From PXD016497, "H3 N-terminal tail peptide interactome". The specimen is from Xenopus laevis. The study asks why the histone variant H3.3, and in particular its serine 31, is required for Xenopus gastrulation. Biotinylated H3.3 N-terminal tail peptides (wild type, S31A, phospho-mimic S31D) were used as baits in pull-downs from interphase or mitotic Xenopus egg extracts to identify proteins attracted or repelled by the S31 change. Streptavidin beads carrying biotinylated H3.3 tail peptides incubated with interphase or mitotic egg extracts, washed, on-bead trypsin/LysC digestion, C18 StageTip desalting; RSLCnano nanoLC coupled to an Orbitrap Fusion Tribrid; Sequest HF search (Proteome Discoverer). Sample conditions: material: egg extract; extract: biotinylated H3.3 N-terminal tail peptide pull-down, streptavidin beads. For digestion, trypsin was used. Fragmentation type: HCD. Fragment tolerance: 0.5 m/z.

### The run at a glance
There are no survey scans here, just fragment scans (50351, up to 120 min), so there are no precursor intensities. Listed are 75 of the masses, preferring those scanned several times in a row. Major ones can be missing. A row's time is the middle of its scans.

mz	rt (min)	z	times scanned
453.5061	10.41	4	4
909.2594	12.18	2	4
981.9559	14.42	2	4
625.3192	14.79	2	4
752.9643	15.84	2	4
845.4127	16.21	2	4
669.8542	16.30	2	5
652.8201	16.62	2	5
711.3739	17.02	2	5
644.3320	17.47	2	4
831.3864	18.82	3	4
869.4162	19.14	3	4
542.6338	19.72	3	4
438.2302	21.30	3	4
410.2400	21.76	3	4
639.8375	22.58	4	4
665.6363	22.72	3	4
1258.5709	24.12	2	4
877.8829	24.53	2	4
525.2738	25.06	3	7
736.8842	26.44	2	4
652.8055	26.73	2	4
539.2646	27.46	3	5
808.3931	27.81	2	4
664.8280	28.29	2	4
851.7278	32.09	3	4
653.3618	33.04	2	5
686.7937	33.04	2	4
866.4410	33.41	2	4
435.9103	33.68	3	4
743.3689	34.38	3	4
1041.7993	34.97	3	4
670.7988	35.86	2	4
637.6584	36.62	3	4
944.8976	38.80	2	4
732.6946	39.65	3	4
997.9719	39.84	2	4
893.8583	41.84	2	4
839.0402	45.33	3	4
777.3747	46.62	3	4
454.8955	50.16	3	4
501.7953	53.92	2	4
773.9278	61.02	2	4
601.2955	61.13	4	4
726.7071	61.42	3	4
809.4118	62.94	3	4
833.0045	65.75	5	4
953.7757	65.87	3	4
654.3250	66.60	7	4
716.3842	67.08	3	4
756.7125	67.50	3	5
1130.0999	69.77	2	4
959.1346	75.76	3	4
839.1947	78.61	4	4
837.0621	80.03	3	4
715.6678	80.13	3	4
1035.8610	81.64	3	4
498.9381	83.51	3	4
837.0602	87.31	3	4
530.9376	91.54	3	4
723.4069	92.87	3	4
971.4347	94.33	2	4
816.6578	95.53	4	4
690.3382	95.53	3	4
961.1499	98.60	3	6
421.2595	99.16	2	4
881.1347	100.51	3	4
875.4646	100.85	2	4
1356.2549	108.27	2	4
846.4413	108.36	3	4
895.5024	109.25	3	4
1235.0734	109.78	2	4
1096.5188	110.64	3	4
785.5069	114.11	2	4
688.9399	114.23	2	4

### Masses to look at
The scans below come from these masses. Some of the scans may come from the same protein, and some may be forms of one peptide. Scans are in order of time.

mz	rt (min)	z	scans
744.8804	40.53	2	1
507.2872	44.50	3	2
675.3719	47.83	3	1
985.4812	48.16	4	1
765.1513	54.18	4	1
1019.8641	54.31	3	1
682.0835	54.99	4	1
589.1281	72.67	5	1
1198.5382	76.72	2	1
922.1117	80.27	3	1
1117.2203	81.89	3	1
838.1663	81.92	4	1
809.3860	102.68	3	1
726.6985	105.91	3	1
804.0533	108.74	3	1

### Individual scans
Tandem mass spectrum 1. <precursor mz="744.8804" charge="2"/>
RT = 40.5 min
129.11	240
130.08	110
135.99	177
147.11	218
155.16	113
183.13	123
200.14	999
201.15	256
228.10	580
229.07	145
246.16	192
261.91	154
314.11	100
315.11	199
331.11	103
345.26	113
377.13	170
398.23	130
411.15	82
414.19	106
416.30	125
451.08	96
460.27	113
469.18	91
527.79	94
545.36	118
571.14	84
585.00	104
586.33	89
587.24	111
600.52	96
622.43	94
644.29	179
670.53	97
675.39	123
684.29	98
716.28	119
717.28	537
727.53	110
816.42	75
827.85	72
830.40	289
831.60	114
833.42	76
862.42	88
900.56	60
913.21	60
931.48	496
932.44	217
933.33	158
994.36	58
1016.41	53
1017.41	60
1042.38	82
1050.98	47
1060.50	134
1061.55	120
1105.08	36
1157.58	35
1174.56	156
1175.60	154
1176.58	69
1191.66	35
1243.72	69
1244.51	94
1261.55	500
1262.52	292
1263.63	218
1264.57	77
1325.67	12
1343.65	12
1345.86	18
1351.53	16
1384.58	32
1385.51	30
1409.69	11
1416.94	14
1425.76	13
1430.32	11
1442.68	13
Shortlist:
#1 NLSNETGEVEAVVK, probability 0.99
Marked peaks: a2 at 200.14, b2 at 228.10, y12 at 1261.55, y9 at 931.48, y12 13C at 1262.52, y8 at 830.40, y1-H2O at 129.11, y1 at 147.11, y9 13C at 932.44, b3 at 315.11, y2 at 246.16, y6 at 644.29, y11 at 1174.56, y10 at 1060.50, y4-H2O at 398.23, y4 at 416.30, b7 at 716.28, y5 at 545.36, y8 13C at 831.60, y3 at 345.26, b4-H2O at 411.15, y11-NH3 at 1157.58, b13-NH3 at 1325.67

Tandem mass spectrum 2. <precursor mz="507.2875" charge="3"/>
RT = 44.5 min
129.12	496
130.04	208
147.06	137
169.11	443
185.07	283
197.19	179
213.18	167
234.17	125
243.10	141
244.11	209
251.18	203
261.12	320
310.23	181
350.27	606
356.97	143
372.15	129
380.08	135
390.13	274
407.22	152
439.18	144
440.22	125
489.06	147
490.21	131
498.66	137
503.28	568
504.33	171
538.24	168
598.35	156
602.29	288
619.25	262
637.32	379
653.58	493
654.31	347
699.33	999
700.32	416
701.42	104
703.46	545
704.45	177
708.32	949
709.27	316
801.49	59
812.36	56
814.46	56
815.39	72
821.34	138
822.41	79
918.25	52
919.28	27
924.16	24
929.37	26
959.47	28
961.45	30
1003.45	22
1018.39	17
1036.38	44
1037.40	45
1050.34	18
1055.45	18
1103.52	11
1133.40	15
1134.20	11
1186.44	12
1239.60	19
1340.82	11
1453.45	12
Shortlist:
#1 LHEGTVALPVLENK, probability 0.99
Marked peaks: y6 at 699.33, b7 at 708.32, y6 2+ at 350.27, y4 at 503.28, y1-H2O at 129.12, y6 13C at 700.32, b6 at 637.32, y2 at 261.12, b7 13C at 709.27, y5 at 602.29, y3 at 390.13, b6-H2O at 619.25, y2-NH3 at 244.11, b2 at 251.18, y4 13C at 504.33, b5 at 538.24, y7 2+ at 407.22, y2-H2O at 243.10, b8 at 821.34, y1 at 147.06, b3 at 380.08, y3-H2O at 372.15, b8 13C at 822.41, y7 at 812.36

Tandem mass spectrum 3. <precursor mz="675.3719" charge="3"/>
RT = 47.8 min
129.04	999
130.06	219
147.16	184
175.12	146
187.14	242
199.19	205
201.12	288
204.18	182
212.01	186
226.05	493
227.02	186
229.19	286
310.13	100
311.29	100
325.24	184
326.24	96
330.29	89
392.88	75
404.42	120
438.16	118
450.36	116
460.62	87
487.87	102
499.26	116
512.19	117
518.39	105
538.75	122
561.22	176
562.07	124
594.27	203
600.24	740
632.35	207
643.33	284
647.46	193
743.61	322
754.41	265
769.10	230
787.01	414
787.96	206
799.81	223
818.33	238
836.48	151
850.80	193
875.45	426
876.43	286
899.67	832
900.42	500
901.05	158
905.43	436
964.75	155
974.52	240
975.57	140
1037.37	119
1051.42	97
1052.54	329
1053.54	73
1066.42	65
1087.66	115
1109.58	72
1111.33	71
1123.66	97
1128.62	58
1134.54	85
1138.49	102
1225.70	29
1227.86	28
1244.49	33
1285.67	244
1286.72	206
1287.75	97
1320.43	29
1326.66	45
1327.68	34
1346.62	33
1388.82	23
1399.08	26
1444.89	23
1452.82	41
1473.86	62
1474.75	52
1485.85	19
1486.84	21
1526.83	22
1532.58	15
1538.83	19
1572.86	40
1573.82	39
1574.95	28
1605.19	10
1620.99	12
Shortlist: unassigned

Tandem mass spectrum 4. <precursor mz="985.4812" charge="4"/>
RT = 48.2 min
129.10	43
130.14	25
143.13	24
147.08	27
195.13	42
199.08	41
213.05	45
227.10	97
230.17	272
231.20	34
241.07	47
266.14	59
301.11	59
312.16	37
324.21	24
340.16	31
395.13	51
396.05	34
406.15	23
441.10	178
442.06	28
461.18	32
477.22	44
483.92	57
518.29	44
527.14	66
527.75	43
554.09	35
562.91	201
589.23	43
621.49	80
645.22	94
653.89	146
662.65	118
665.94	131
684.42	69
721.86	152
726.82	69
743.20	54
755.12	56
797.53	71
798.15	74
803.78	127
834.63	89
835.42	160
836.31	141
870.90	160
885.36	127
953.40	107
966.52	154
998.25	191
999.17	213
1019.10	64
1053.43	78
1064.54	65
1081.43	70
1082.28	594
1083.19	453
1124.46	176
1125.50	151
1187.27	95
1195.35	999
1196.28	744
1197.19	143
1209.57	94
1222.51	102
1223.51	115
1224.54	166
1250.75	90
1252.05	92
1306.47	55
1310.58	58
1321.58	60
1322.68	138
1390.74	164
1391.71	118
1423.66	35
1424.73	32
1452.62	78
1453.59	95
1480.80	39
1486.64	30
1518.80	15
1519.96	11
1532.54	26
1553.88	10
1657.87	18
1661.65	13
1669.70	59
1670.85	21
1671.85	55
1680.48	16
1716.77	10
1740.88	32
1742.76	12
Shortlist: unknown

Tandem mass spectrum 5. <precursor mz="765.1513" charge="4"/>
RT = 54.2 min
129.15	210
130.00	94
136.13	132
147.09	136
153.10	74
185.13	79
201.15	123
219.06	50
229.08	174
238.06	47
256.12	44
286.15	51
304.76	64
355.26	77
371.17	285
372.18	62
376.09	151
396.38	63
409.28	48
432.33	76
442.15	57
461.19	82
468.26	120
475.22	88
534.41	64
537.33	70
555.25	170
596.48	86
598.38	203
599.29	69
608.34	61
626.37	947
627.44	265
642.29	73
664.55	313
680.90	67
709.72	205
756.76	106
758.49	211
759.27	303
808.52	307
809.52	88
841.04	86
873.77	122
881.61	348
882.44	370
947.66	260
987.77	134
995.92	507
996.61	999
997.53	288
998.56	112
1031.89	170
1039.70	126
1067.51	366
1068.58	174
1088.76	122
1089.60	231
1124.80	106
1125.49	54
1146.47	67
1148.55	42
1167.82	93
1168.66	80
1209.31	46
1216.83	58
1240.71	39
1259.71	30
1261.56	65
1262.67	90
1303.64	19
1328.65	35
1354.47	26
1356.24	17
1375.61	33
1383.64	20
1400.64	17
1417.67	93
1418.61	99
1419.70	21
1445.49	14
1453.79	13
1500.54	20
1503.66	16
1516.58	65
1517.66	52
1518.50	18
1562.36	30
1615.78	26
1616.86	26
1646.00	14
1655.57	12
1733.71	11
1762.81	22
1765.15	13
Shortlist:
#1 RVVISAPSADAPMFVVGVNHEKYENSLK, probability 0.99
Marked peaks: b10 at 996.61, b6 at 626.37, y17 2+ at 995.92, y15 2+ at 882.44, b11 at 1067.51, y7 or b9 at 881.61, y17 3+ at 664.55, y14 2+ at 808.52, y13 2+ at 759.27, b10 13C at 997.53, b6 13C at 627.44, y16 2+ at 947.66, y12 2+ at 709.72, a6 at 598.38, b11 13C at 1068.58, y18 2+ at 1031.89, b5 at 555.25, y1 at 147.09, imm Y at 136.13, y19 2+ or b21 2+ at 1088.76, b4 at 468.26, y20 2+ at 1124.80, y12 13C at 1418.61, y12 at 1417.67, y21 2+ at 1167.82, y4 at 461.19, b3 at 355.26, b5-H2O at 537.33, y11 2+ at 680.90, b12-H2O at 1146.47, y10 at 1261.56, y13 at 1516.58, b11 2+ at 534.41, b6-H2O at 608.34, y22 2+ at 1216.83, y13 13C at 1517.66, b2-H2O at 238.06, b2 at 256.12, y14 13C at 1616.86, y14 at 1615.78, y15 at 1762.81

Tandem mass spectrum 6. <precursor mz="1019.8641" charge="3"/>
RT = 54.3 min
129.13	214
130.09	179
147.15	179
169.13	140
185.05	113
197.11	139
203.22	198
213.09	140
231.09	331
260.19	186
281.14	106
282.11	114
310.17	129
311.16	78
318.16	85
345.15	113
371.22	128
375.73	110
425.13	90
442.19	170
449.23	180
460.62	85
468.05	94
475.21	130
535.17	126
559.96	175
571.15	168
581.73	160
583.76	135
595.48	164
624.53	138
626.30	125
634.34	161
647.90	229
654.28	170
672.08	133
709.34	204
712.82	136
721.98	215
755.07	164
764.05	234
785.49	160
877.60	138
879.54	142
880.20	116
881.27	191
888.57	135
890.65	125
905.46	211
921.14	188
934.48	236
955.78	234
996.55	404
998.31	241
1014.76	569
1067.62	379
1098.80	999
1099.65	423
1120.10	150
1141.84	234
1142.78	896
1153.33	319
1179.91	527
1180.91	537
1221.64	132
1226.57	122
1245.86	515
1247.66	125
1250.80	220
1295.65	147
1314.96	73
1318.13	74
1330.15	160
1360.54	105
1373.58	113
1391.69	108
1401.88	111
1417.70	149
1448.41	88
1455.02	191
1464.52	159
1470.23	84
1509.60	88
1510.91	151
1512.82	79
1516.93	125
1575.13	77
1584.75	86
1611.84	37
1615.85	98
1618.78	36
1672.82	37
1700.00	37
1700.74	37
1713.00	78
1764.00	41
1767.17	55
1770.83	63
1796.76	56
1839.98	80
Same neutral mass as scan 5, in a different charge state and at about the same time. The peaks in common include scan 5's b6, b10, b11, y1, y12, y12 2+, y13 and y14.
Shortlist:
#1 RVVISAPSADAPMFVVGVNHEKYENSLK, probability 0.98
Marked peaks: b10 at 996.55, b11 at 1067.62, y4 2+ at 231.09, b22 2+ at 1153.33, b14 2+ at 721.98, y12 2+ at 709.34, y7 or b9 at 881.27, y2 at 260.19, y1 at 147.15, y12 at 1417.70, b13 or y24 2+ at 1295.65, b14-H2O 2+ at 712.82, y13 at 1516.93, b6 at 626.30, y26 2+ at 1401.88, y11 at 1360.54, y14 at 1615.85, b18 at 1796.76

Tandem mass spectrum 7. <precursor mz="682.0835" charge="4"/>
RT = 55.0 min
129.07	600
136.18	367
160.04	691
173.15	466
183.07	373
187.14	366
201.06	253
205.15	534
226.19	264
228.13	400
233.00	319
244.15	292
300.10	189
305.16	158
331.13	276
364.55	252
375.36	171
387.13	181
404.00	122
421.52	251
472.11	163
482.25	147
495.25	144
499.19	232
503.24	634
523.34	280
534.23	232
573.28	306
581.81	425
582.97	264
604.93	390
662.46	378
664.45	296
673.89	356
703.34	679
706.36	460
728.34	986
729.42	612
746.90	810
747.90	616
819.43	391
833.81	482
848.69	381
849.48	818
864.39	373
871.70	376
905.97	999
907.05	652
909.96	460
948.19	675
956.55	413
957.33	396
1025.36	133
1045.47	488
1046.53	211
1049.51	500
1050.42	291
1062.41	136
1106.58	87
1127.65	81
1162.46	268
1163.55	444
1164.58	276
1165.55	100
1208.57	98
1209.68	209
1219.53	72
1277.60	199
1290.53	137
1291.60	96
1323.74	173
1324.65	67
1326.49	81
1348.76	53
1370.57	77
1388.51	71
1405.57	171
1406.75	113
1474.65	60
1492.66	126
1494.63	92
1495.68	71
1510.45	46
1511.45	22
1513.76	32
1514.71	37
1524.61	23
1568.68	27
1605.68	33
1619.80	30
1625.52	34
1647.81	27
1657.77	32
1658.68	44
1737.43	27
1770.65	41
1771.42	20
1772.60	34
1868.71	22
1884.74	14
Shortlist:
#1 LNAEEDRNMDTIDYGFLPKPTSAK, probability 0.99
Marked peaks: y7 at 728.34, y5 at 503.24, y7 13C at 729.42, y1-H2O at 129.07, y10 at 1045.47, b2 at 228.13, y11 2+ at 604.93, y12 2+ at 662.46, y23 3+ at 871.70, imm Y at 136.18, y10 2+ at 523.34, y2-NH3 at 201.06, y7 2+ at 364.55, y8 2+ at 421.52, y10 13C at 1046.53, y12 at 1323.74, b8 2+ at 472.11, y3 at 305.16, b23 2+ at 1290.53, y11 at 1208.57, y12 13C at 1324.65, b16 at 1884.74

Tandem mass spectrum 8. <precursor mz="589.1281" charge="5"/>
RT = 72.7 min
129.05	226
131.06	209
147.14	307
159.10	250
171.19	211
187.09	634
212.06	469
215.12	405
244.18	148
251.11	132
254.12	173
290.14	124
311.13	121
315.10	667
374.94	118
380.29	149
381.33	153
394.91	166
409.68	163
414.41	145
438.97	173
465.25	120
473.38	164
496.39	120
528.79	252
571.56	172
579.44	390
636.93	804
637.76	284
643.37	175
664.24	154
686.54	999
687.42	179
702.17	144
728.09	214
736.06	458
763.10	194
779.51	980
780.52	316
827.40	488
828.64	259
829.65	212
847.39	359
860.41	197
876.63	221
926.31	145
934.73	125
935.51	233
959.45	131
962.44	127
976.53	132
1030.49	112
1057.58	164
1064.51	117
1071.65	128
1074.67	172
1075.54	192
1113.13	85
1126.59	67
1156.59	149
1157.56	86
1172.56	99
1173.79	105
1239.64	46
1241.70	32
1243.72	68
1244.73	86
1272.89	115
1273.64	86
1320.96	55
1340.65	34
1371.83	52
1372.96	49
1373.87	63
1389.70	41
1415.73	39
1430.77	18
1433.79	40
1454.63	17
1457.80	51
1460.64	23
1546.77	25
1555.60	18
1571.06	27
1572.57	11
Shortlist:
#1 ITGMAFRVPTPNVSVVDLTCRLQKPAK, probability 0.98
Marked peaks: y12 2+ at 686.54, y14 2+ at 779.51, y11 2+ at 636.93, y3 at 315.10, a2 at 187.09, y13 2+ at 736.06, b2 at 215.12, y10 2+ at 579.44, y23 3+ at 847.39, y1 at 147.14, y1-H2O at 129.05, b8 or b24 3+ at 876.63, b12 2+ at 643.37, b3-H2O at 254.12, b8 2+ at 438.97, y5 at 571.56, b10 at 1074.67, b10-NH3 at 1057.58, a3 at 244.18, y17 2+ at 934.73, y11 at 1272.89, y12 at 1371.83, y12 13C at 1372.96, b15 at 1571.06

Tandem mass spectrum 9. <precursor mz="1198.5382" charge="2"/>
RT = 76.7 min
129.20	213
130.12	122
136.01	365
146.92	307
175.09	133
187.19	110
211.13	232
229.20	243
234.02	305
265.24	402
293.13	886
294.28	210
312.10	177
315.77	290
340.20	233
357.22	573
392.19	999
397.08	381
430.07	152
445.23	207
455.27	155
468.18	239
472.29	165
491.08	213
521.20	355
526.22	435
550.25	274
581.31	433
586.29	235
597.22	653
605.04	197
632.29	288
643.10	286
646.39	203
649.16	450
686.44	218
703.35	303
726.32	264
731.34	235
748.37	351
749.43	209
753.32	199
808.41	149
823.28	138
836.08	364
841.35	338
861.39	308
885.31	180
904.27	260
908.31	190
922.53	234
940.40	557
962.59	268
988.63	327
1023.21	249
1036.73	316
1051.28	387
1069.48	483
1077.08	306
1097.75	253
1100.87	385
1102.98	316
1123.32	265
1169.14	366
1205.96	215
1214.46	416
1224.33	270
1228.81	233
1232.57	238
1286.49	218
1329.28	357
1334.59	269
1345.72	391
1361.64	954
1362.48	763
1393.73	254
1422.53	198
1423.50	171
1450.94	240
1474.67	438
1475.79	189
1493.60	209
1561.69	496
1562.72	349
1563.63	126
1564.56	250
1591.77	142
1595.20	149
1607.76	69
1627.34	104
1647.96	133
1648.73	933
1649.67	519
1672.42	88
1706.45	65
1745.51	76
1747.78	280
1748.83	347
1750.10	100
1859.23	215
Shortlist:
#1 YEVEQVSSIYEEVDEAEYSK, probability 0.99
Marked peaks: b3 at 392.19, y11 at 1361.64, y14 at 1648.73, b2 at 293.13, y11 13C at 1362.48, y5 at 597.22, y8 at 940.40, y14 13C at 1649.67, y13 at 1561.69, y9 at 1069.48, b5 at 649.16, y12 at 1474.67, y4 at 526.22, a2 at 265.24, y3 at 397.08, b4 at 521.20, b6 at 748.37, y13 13C at 1562.72, y15 13C at 1748.83, y7 at 841.35, y2 at 234.02, b5-NH3 at 632.29, y15 at 1747.78, y6 at 726.32, b6-NH3 at 731.34, b8 at 922.53, y1-H2O at 129.20, b6 13C at 749.43, y12 13C at 1475.79, y7-H2O at 823.28

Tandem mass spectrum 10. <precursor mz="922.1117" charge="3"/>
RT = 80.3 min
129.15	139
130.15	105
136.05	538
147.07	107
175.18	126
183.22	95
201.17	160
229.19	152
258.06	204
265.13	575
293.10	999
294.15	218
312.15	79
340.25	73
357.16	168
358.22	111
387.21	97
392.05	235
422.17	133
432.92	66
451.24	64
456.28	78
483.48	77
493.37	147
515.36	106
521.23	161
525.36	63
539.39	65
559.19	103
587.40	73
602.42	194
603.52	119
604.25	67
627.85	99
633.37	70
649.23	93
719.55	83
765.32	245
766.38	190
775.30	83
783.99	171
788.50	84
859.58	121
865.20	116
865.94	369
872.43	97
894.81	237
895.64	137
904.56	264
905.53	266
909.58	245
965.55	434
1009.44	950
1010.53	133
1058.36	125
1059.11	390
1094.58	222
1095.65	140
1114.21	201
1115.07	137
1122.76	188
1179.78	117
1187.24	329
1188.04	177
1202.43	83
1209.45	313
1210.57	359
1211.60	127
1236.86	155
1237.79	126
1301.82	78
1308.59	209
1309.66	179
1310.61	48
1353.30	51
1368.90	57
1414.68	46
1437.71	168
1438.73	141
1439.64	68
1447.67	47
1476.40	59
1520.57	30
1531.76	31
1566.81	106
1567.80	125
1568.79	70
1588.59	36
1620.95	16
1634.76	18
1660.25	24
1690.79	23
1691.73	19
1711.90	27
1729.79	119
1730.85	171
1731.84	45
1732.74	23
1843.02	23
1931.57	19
Compared with scan 9, this peptide measures about 368.25 Da heavier. The peaks in common include that scan's b2, b3, b4 and b5. Moved by the same mass: that scan's y2 to 602.42 (y5 here), y3 to 765.32 (y6 here), y5 to 965.55 (y8 here), y6 to 1094.58 (y9 here), y7 to 1209.45 (y10 here).
Shortlist:
#1 YEVEQVSSIYEEVDEAEYSKLVR, probability 0.99
Marked peaks: b2 at 293.10, y17 2+ at 1009.44, a2 at 265.13, imm Y at 136.05, y8 at 965.55, y20 2+ at 1187.24, y10 at 1209.45, y6 at 765.32, b3 at 392.05, y9 at 1094.58, y11 at 1308.59, y5 at 602.42, y19 2+ at 1122.76, y11 13C at 1309.66, y13 2+ at 783.99, y12 at 1437.71, b4 at 521.23, y21 2+ at 1236.86, y12 13C at 1438.73, y9 13C at 1095.65, y1 at 175.18, y18 2+ at 1058.36, y13 13C at 1567.80, y14 at 1729.79, b2 2+ at 147.07, y13 at 1566.81, y4 at 515.36, y3 at 387.21, b5 at 649.23, y12 2+ at 719.55, y8 2+ at 483.48, y14-H2O at 1711.90, y15 at 1843.02

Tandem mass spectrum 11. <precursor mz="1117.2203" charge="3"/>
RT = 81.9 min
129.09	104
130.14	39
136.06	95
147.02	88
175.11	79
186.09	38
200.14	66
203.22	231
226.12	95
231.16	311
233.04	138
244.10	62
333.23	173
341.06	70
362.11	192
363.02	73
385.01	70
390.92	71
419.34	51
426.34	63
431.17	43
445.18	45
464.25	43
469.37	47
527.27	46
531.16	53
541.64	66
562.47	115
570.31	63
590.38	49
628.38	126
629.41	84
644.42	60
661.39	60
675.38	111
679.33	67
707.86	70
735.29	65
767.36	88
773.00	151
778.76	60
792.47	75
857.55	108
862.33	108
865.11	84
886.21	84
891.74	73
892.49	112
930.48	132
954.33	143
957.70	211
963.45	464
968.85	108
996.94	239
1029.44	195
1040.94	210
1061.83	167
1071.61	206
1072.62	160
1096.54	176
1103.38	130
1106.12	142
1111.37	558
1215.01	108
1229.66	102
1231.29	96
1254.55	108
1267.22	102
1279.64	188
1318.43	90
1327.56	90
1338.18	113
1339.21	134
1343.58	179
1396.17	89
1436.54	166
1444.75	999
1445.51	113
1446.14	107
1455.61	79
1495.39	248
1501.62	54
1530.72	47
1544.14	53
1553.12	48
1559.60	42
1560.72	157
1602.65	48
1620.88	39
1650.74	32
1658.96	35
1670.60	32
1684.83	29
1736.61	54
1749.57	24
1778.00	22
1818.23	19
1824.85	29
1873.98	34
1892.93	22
Shortlist:
#1 TEMTPEELQKREEEEFNTGPLSVLTQSVK, probability 0.99
Marked peaks: y25 3+ at 963.45, b2 or y4 2+ at 231.16, y26 3+ at 996.94, y10 at 1071.61, b3 at 362.11, b22-H2O 2+ at 1279.64, b11 or y13 at 1343.58, y3 at 333.23, y10 13C at 1072.62, y27 2+ at 1560.72, b23 2+ at 1338.18, b23 3+ at 892.49, y6 at 675.38, y1-H2O at 129.09, y12 at 1229.66, y24 2+ at 1396.17, y1 at 147.02, b12-NH3 at 1455.61, b4-H2O at 445.18, y8 2+ at 431.17

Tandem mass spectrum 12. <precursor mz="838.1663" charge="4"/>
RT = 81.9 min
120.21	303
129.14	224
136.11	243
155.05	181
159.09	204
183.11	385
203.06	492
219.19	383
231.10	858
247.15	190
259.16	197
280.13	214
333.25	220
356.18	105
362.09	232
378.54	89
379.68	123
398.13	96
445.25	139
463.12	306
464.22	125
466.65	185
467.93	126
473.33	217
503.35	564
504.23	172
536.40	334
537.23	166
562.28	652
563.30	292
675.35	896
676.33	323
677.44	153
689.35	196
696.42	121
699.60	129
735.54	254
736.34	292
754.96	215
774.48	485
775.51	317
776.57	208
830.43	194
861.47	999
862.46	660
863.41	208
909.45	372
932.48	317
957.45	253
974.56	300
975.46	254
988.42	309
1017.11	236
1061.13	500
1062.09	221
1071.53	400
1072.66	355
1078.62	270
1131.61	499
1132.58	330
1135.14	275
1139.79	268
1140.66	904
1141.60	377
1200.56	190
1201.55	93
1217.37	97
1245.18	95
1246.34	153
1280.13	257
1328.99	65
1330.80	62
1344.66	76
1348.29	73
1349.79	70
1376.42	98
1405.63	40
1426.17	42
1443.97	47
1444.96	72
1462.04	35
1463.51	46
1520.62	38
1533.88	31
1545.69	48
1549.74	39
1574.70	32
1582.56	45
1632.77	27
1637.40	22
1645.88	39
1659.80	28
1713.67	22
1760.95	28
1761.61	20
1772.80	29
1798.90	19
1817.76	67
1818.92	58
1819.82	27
Same neutral mass as scan 11, in a different charge state and at about the same time. Recurring here: scan 11's b3, y3, y6 and y10.
Shortlist:
#1 TEMTPEELQKREEEEFNTGPLSVLTQSVK, probability 0.90
Marked peaks: y8 at 861.47, y6 at 675.35, b2 at 231.10, y8 13C at 862.46, y5 at 562.28, b17 2+ at 1061.13, a2 at 203.06, y7 at 774.48, y10 at 1071.53, y10 2+ at 536.40, y6 13C at 676.33, y7 13C at 775.51, b4 at 463.12, imm F at 120.21, y9 at 974.56, y5 13C at 563.30, b19 2+ at 1139.79, b3 at 362.09, y1-H2O at 129.14, y3 at 333.25, b6 at 689.35, b21 3+ at 830.43, b4 13C at 464.22, b21 2+ at 1245.18, b23-H2O 2+ at 1328.99, b14-NH3 at 1713.67

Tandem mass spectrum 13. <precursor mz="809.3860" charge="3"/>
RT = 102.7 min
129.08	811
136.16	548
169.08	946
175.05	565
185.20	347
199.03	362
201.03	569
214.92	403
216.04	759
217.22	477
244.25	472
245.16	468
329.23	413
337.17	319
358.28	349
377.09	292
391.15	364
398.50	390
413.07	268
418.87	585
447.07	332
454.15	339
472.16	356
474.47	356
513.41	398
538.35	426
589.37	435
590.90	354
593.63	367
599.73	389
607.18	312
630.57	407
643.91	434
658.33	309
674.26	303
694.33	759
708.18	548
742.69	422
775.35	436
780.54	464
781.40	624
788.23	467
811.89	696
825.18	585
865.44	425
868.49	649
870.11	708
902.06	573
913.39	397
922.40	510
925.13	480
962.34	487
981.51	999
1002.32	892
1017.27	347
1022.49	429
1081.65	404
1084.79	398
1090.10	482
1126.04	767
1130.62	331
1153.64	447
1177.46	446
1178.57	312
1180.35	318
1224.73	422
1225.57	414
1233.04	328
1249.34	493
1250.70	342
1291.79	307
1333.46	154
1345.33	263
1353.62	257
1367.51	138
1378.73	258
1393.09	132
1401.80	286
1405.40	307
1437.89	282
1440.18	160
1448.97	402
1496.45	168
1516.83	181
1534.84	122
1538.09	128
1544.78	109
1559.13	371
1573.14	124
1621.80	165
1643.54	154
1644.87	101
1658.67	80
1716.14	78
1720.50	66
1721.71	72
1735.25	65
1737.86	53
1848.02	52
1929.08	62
Shortlist:
#1 SQLFDALDDDEPVLSSGVFM(+15.99)PK, probability 0.99
Marked peaks: y9 at 981.51, y1-H2O at 129.08, b2 at 216.04, y6 at 694.33, y8 at 868.49, y7 at 781.40, y2 at 244.25, y11 at 1177.46, b7 at 775.35, y11 2+ at 589.37, y4 at 538.35, b3 at 329.23, y3 at 391.15, y11 13C at 1178.57, b12 2+ at 674.26

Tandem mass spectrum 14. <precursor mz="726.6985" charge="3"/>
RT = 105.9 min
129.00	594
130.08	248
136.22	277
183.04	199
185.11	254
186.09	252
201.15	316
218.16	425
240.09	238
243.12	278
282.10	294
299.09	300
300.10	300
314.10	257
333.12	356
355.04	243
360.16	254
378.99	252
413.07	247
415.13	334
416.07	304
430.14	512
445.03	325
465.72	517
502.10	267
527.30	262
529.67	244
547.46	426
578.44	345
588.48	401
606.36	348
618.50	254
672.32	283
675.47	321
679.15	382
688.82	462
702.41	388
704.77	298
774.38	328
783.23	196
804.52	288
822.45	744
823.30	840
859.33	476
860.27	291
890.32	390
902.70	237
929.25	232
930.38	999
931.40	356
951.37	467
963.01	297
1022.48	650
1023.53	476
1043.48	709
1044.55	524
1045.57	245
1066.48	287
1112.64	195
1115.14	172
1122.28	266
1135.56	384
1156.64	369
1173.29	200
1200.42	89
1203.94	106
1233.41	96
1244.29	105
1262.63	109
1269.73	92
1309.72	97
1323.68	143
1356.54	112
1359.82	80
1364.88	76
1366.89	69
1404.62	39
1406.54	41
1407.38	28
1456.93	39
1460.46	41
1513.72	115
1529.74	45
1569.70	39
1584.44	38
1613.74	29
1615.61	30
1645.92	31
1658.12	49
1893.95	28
Shortlist:
#1 KDEEDLEALIAEFQTLDAK, probability 0.99
Marked peaks: b8 at 930.38, y7 at 822.45, b9 at 1043.48, y9 at 1022.48, y1-H2O at 129.00, b9 13C at 1044.55, b8 2+ at 465.72, b7 2+ at 430.14, y9 13C at 1023.53, b7 at 859.33, y8 at 951.37, y5 at 547.46, y2 at 218.16, y10 at 1135.56, b12 2+ at 679.15, b10 at 1156.64, b8 13C at 931.40, y3 at 333.12, y6 at 675.47, b7 13C at 860.27, b4 at 502.10, b12 at 1356.54, b14-H2O at 1613.74

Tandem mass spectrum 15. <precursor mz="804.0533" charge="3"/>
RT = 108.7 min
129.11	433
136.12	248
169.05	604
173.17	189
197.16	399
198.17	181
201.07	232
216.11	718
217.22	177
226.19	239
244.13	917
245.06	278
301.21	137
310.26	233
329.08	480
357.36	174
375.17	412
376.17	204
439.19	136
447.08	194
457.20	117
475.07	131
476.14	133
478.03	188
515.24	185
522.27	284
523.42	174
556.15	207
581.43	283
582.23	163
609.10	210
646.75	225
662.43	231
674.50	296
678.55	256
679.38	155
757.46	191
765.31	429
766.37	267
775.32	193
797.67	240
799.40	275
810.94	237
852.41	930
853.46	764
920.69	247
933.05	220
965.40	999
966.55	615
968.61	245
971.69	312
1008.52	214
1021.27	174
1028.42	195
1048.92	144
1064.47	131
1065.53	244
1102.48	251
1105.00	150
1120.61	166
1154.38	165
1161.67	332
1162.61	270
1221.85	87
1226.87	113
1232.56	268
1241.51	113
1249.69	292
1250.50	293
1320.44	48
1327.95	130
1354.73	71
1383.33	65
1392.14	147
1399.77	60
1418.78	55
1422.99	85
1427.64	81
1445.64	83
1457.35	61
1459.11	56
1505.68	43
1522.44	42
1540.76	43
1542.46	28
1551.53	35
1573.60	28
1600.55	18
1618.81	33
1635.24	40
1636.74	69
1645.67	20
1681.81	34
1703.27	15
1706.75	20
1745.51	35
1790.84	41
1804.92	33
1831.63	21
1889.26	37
Against scan 13, this peptide measures about 16.00 Da lighter. Recurring here: scan 13's b2, b3, b7 and y2. Moved by the same mass: that scan's y3 to 375.17, y4 to 522.27, y6 to 678.55, y7 to 765.31, y8 to 852.41.
Shortlist:
#1 SQLFDALDDDEPVLSSGVFMPK, probability 0.99
Marked peaks: y9 at 965.40, y8 at 852.41, y2 at 244.13, b2 at 216.11, y9 13C at 966.55, b3 at 329.08, y1-H2O at 129.11, y7 at 765.31, y3 at 375.17, y11 at 1161.67, b11 at 1249.69, y4 at 522.27, y11 2+ at 581.43, y11 13C at 1162.61, y7 13C at 766.37, y6 at 678.55, b10-H2O at 1102.48, y2-H2O at 226.19, b6 at 662.43, b7 at 775.32, b7-H2O at 757.46, b10 at 1120.61, a3 at 301.21, b4 at 476.14, y10 at 1064.47, b13 at 1445.64, b13-H2O at 1427.64, b14-H2O at 1540.76, y15-NH3 at 1618.81, b15 at 1645.67

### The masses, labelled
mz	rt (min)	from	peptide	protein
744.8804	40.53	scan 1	NLSNETGEVEAVVK	nup98l.L
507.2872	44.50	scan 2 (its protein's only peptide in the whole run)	LHEGTVALPVLENK	trmt12.L (rests on one peptide)
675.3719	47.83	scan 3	no label	-
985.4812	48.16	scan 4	no label	-
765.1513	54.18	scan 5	RVVISAPSADAPMFVVGVNHEKYENSLK	gapdh
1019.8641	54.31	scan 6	RVVISAPSADAPMFVVGVNHEKYENSLK	gapdh
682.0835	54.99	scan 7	LNAEEDRNMDTIDYGFLPKPTSAK	nup98l.L
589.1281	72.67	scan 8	ITGMAFRVPTPNVSVVDLTCRLQKPAK	gapdh
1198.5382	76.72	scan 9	YEVEQVSSIYEEVDEAEYSK	pola1
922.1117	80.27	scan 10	YEVEQVSSIYEEVDEAEYSKLVR	pola1
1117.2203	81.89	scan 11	TEMTPEELQKREEEEFNTGPLSVLTQSVK	Small nuclear ribonucleoprotein Sm D2 (A0A974C6S9)
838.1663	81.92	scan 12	TEMTPEELQKREEEEFNTGPLSVLTQSVK	Small nuclear ribonucleoprotein Sm D2 (A0A974C6S9)
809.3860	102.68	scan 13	SQLFDALDDDEPVLSSGVFM(+15.99)PK	nup98l.L
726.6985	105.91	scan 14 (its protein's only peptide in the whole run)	KDEEDLEALIAEFQTLDAK	klhdc4.L (rests on one peptide)
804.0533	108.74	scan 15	SQLFDALDDDEPVLSSGVFMPK	nup98l.L

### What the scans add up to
- Scans 1, 7, 13 and 15: 3 peptides of Nuclear pore complex protein Nup98-Nup96 (nup98l.L, A0A8J1MAR3). These scans cover residues 575-596, 1141-1164 and 1230-1243 of its 1793 residues.
- Scans 5, 6 and 8: 2 peptides of Glyceraldehyde-3-phosphate dehydrogenase (gapdh, P51469). These scans cover residues 116-143 and 226-252 of its 333 residues.
- Scans 9 and 10: 2 peptides of DNA polymerase alpha catalytic subunit (pola1, Q9DE46). These scans cover residues 40-62 of its 1458 residues.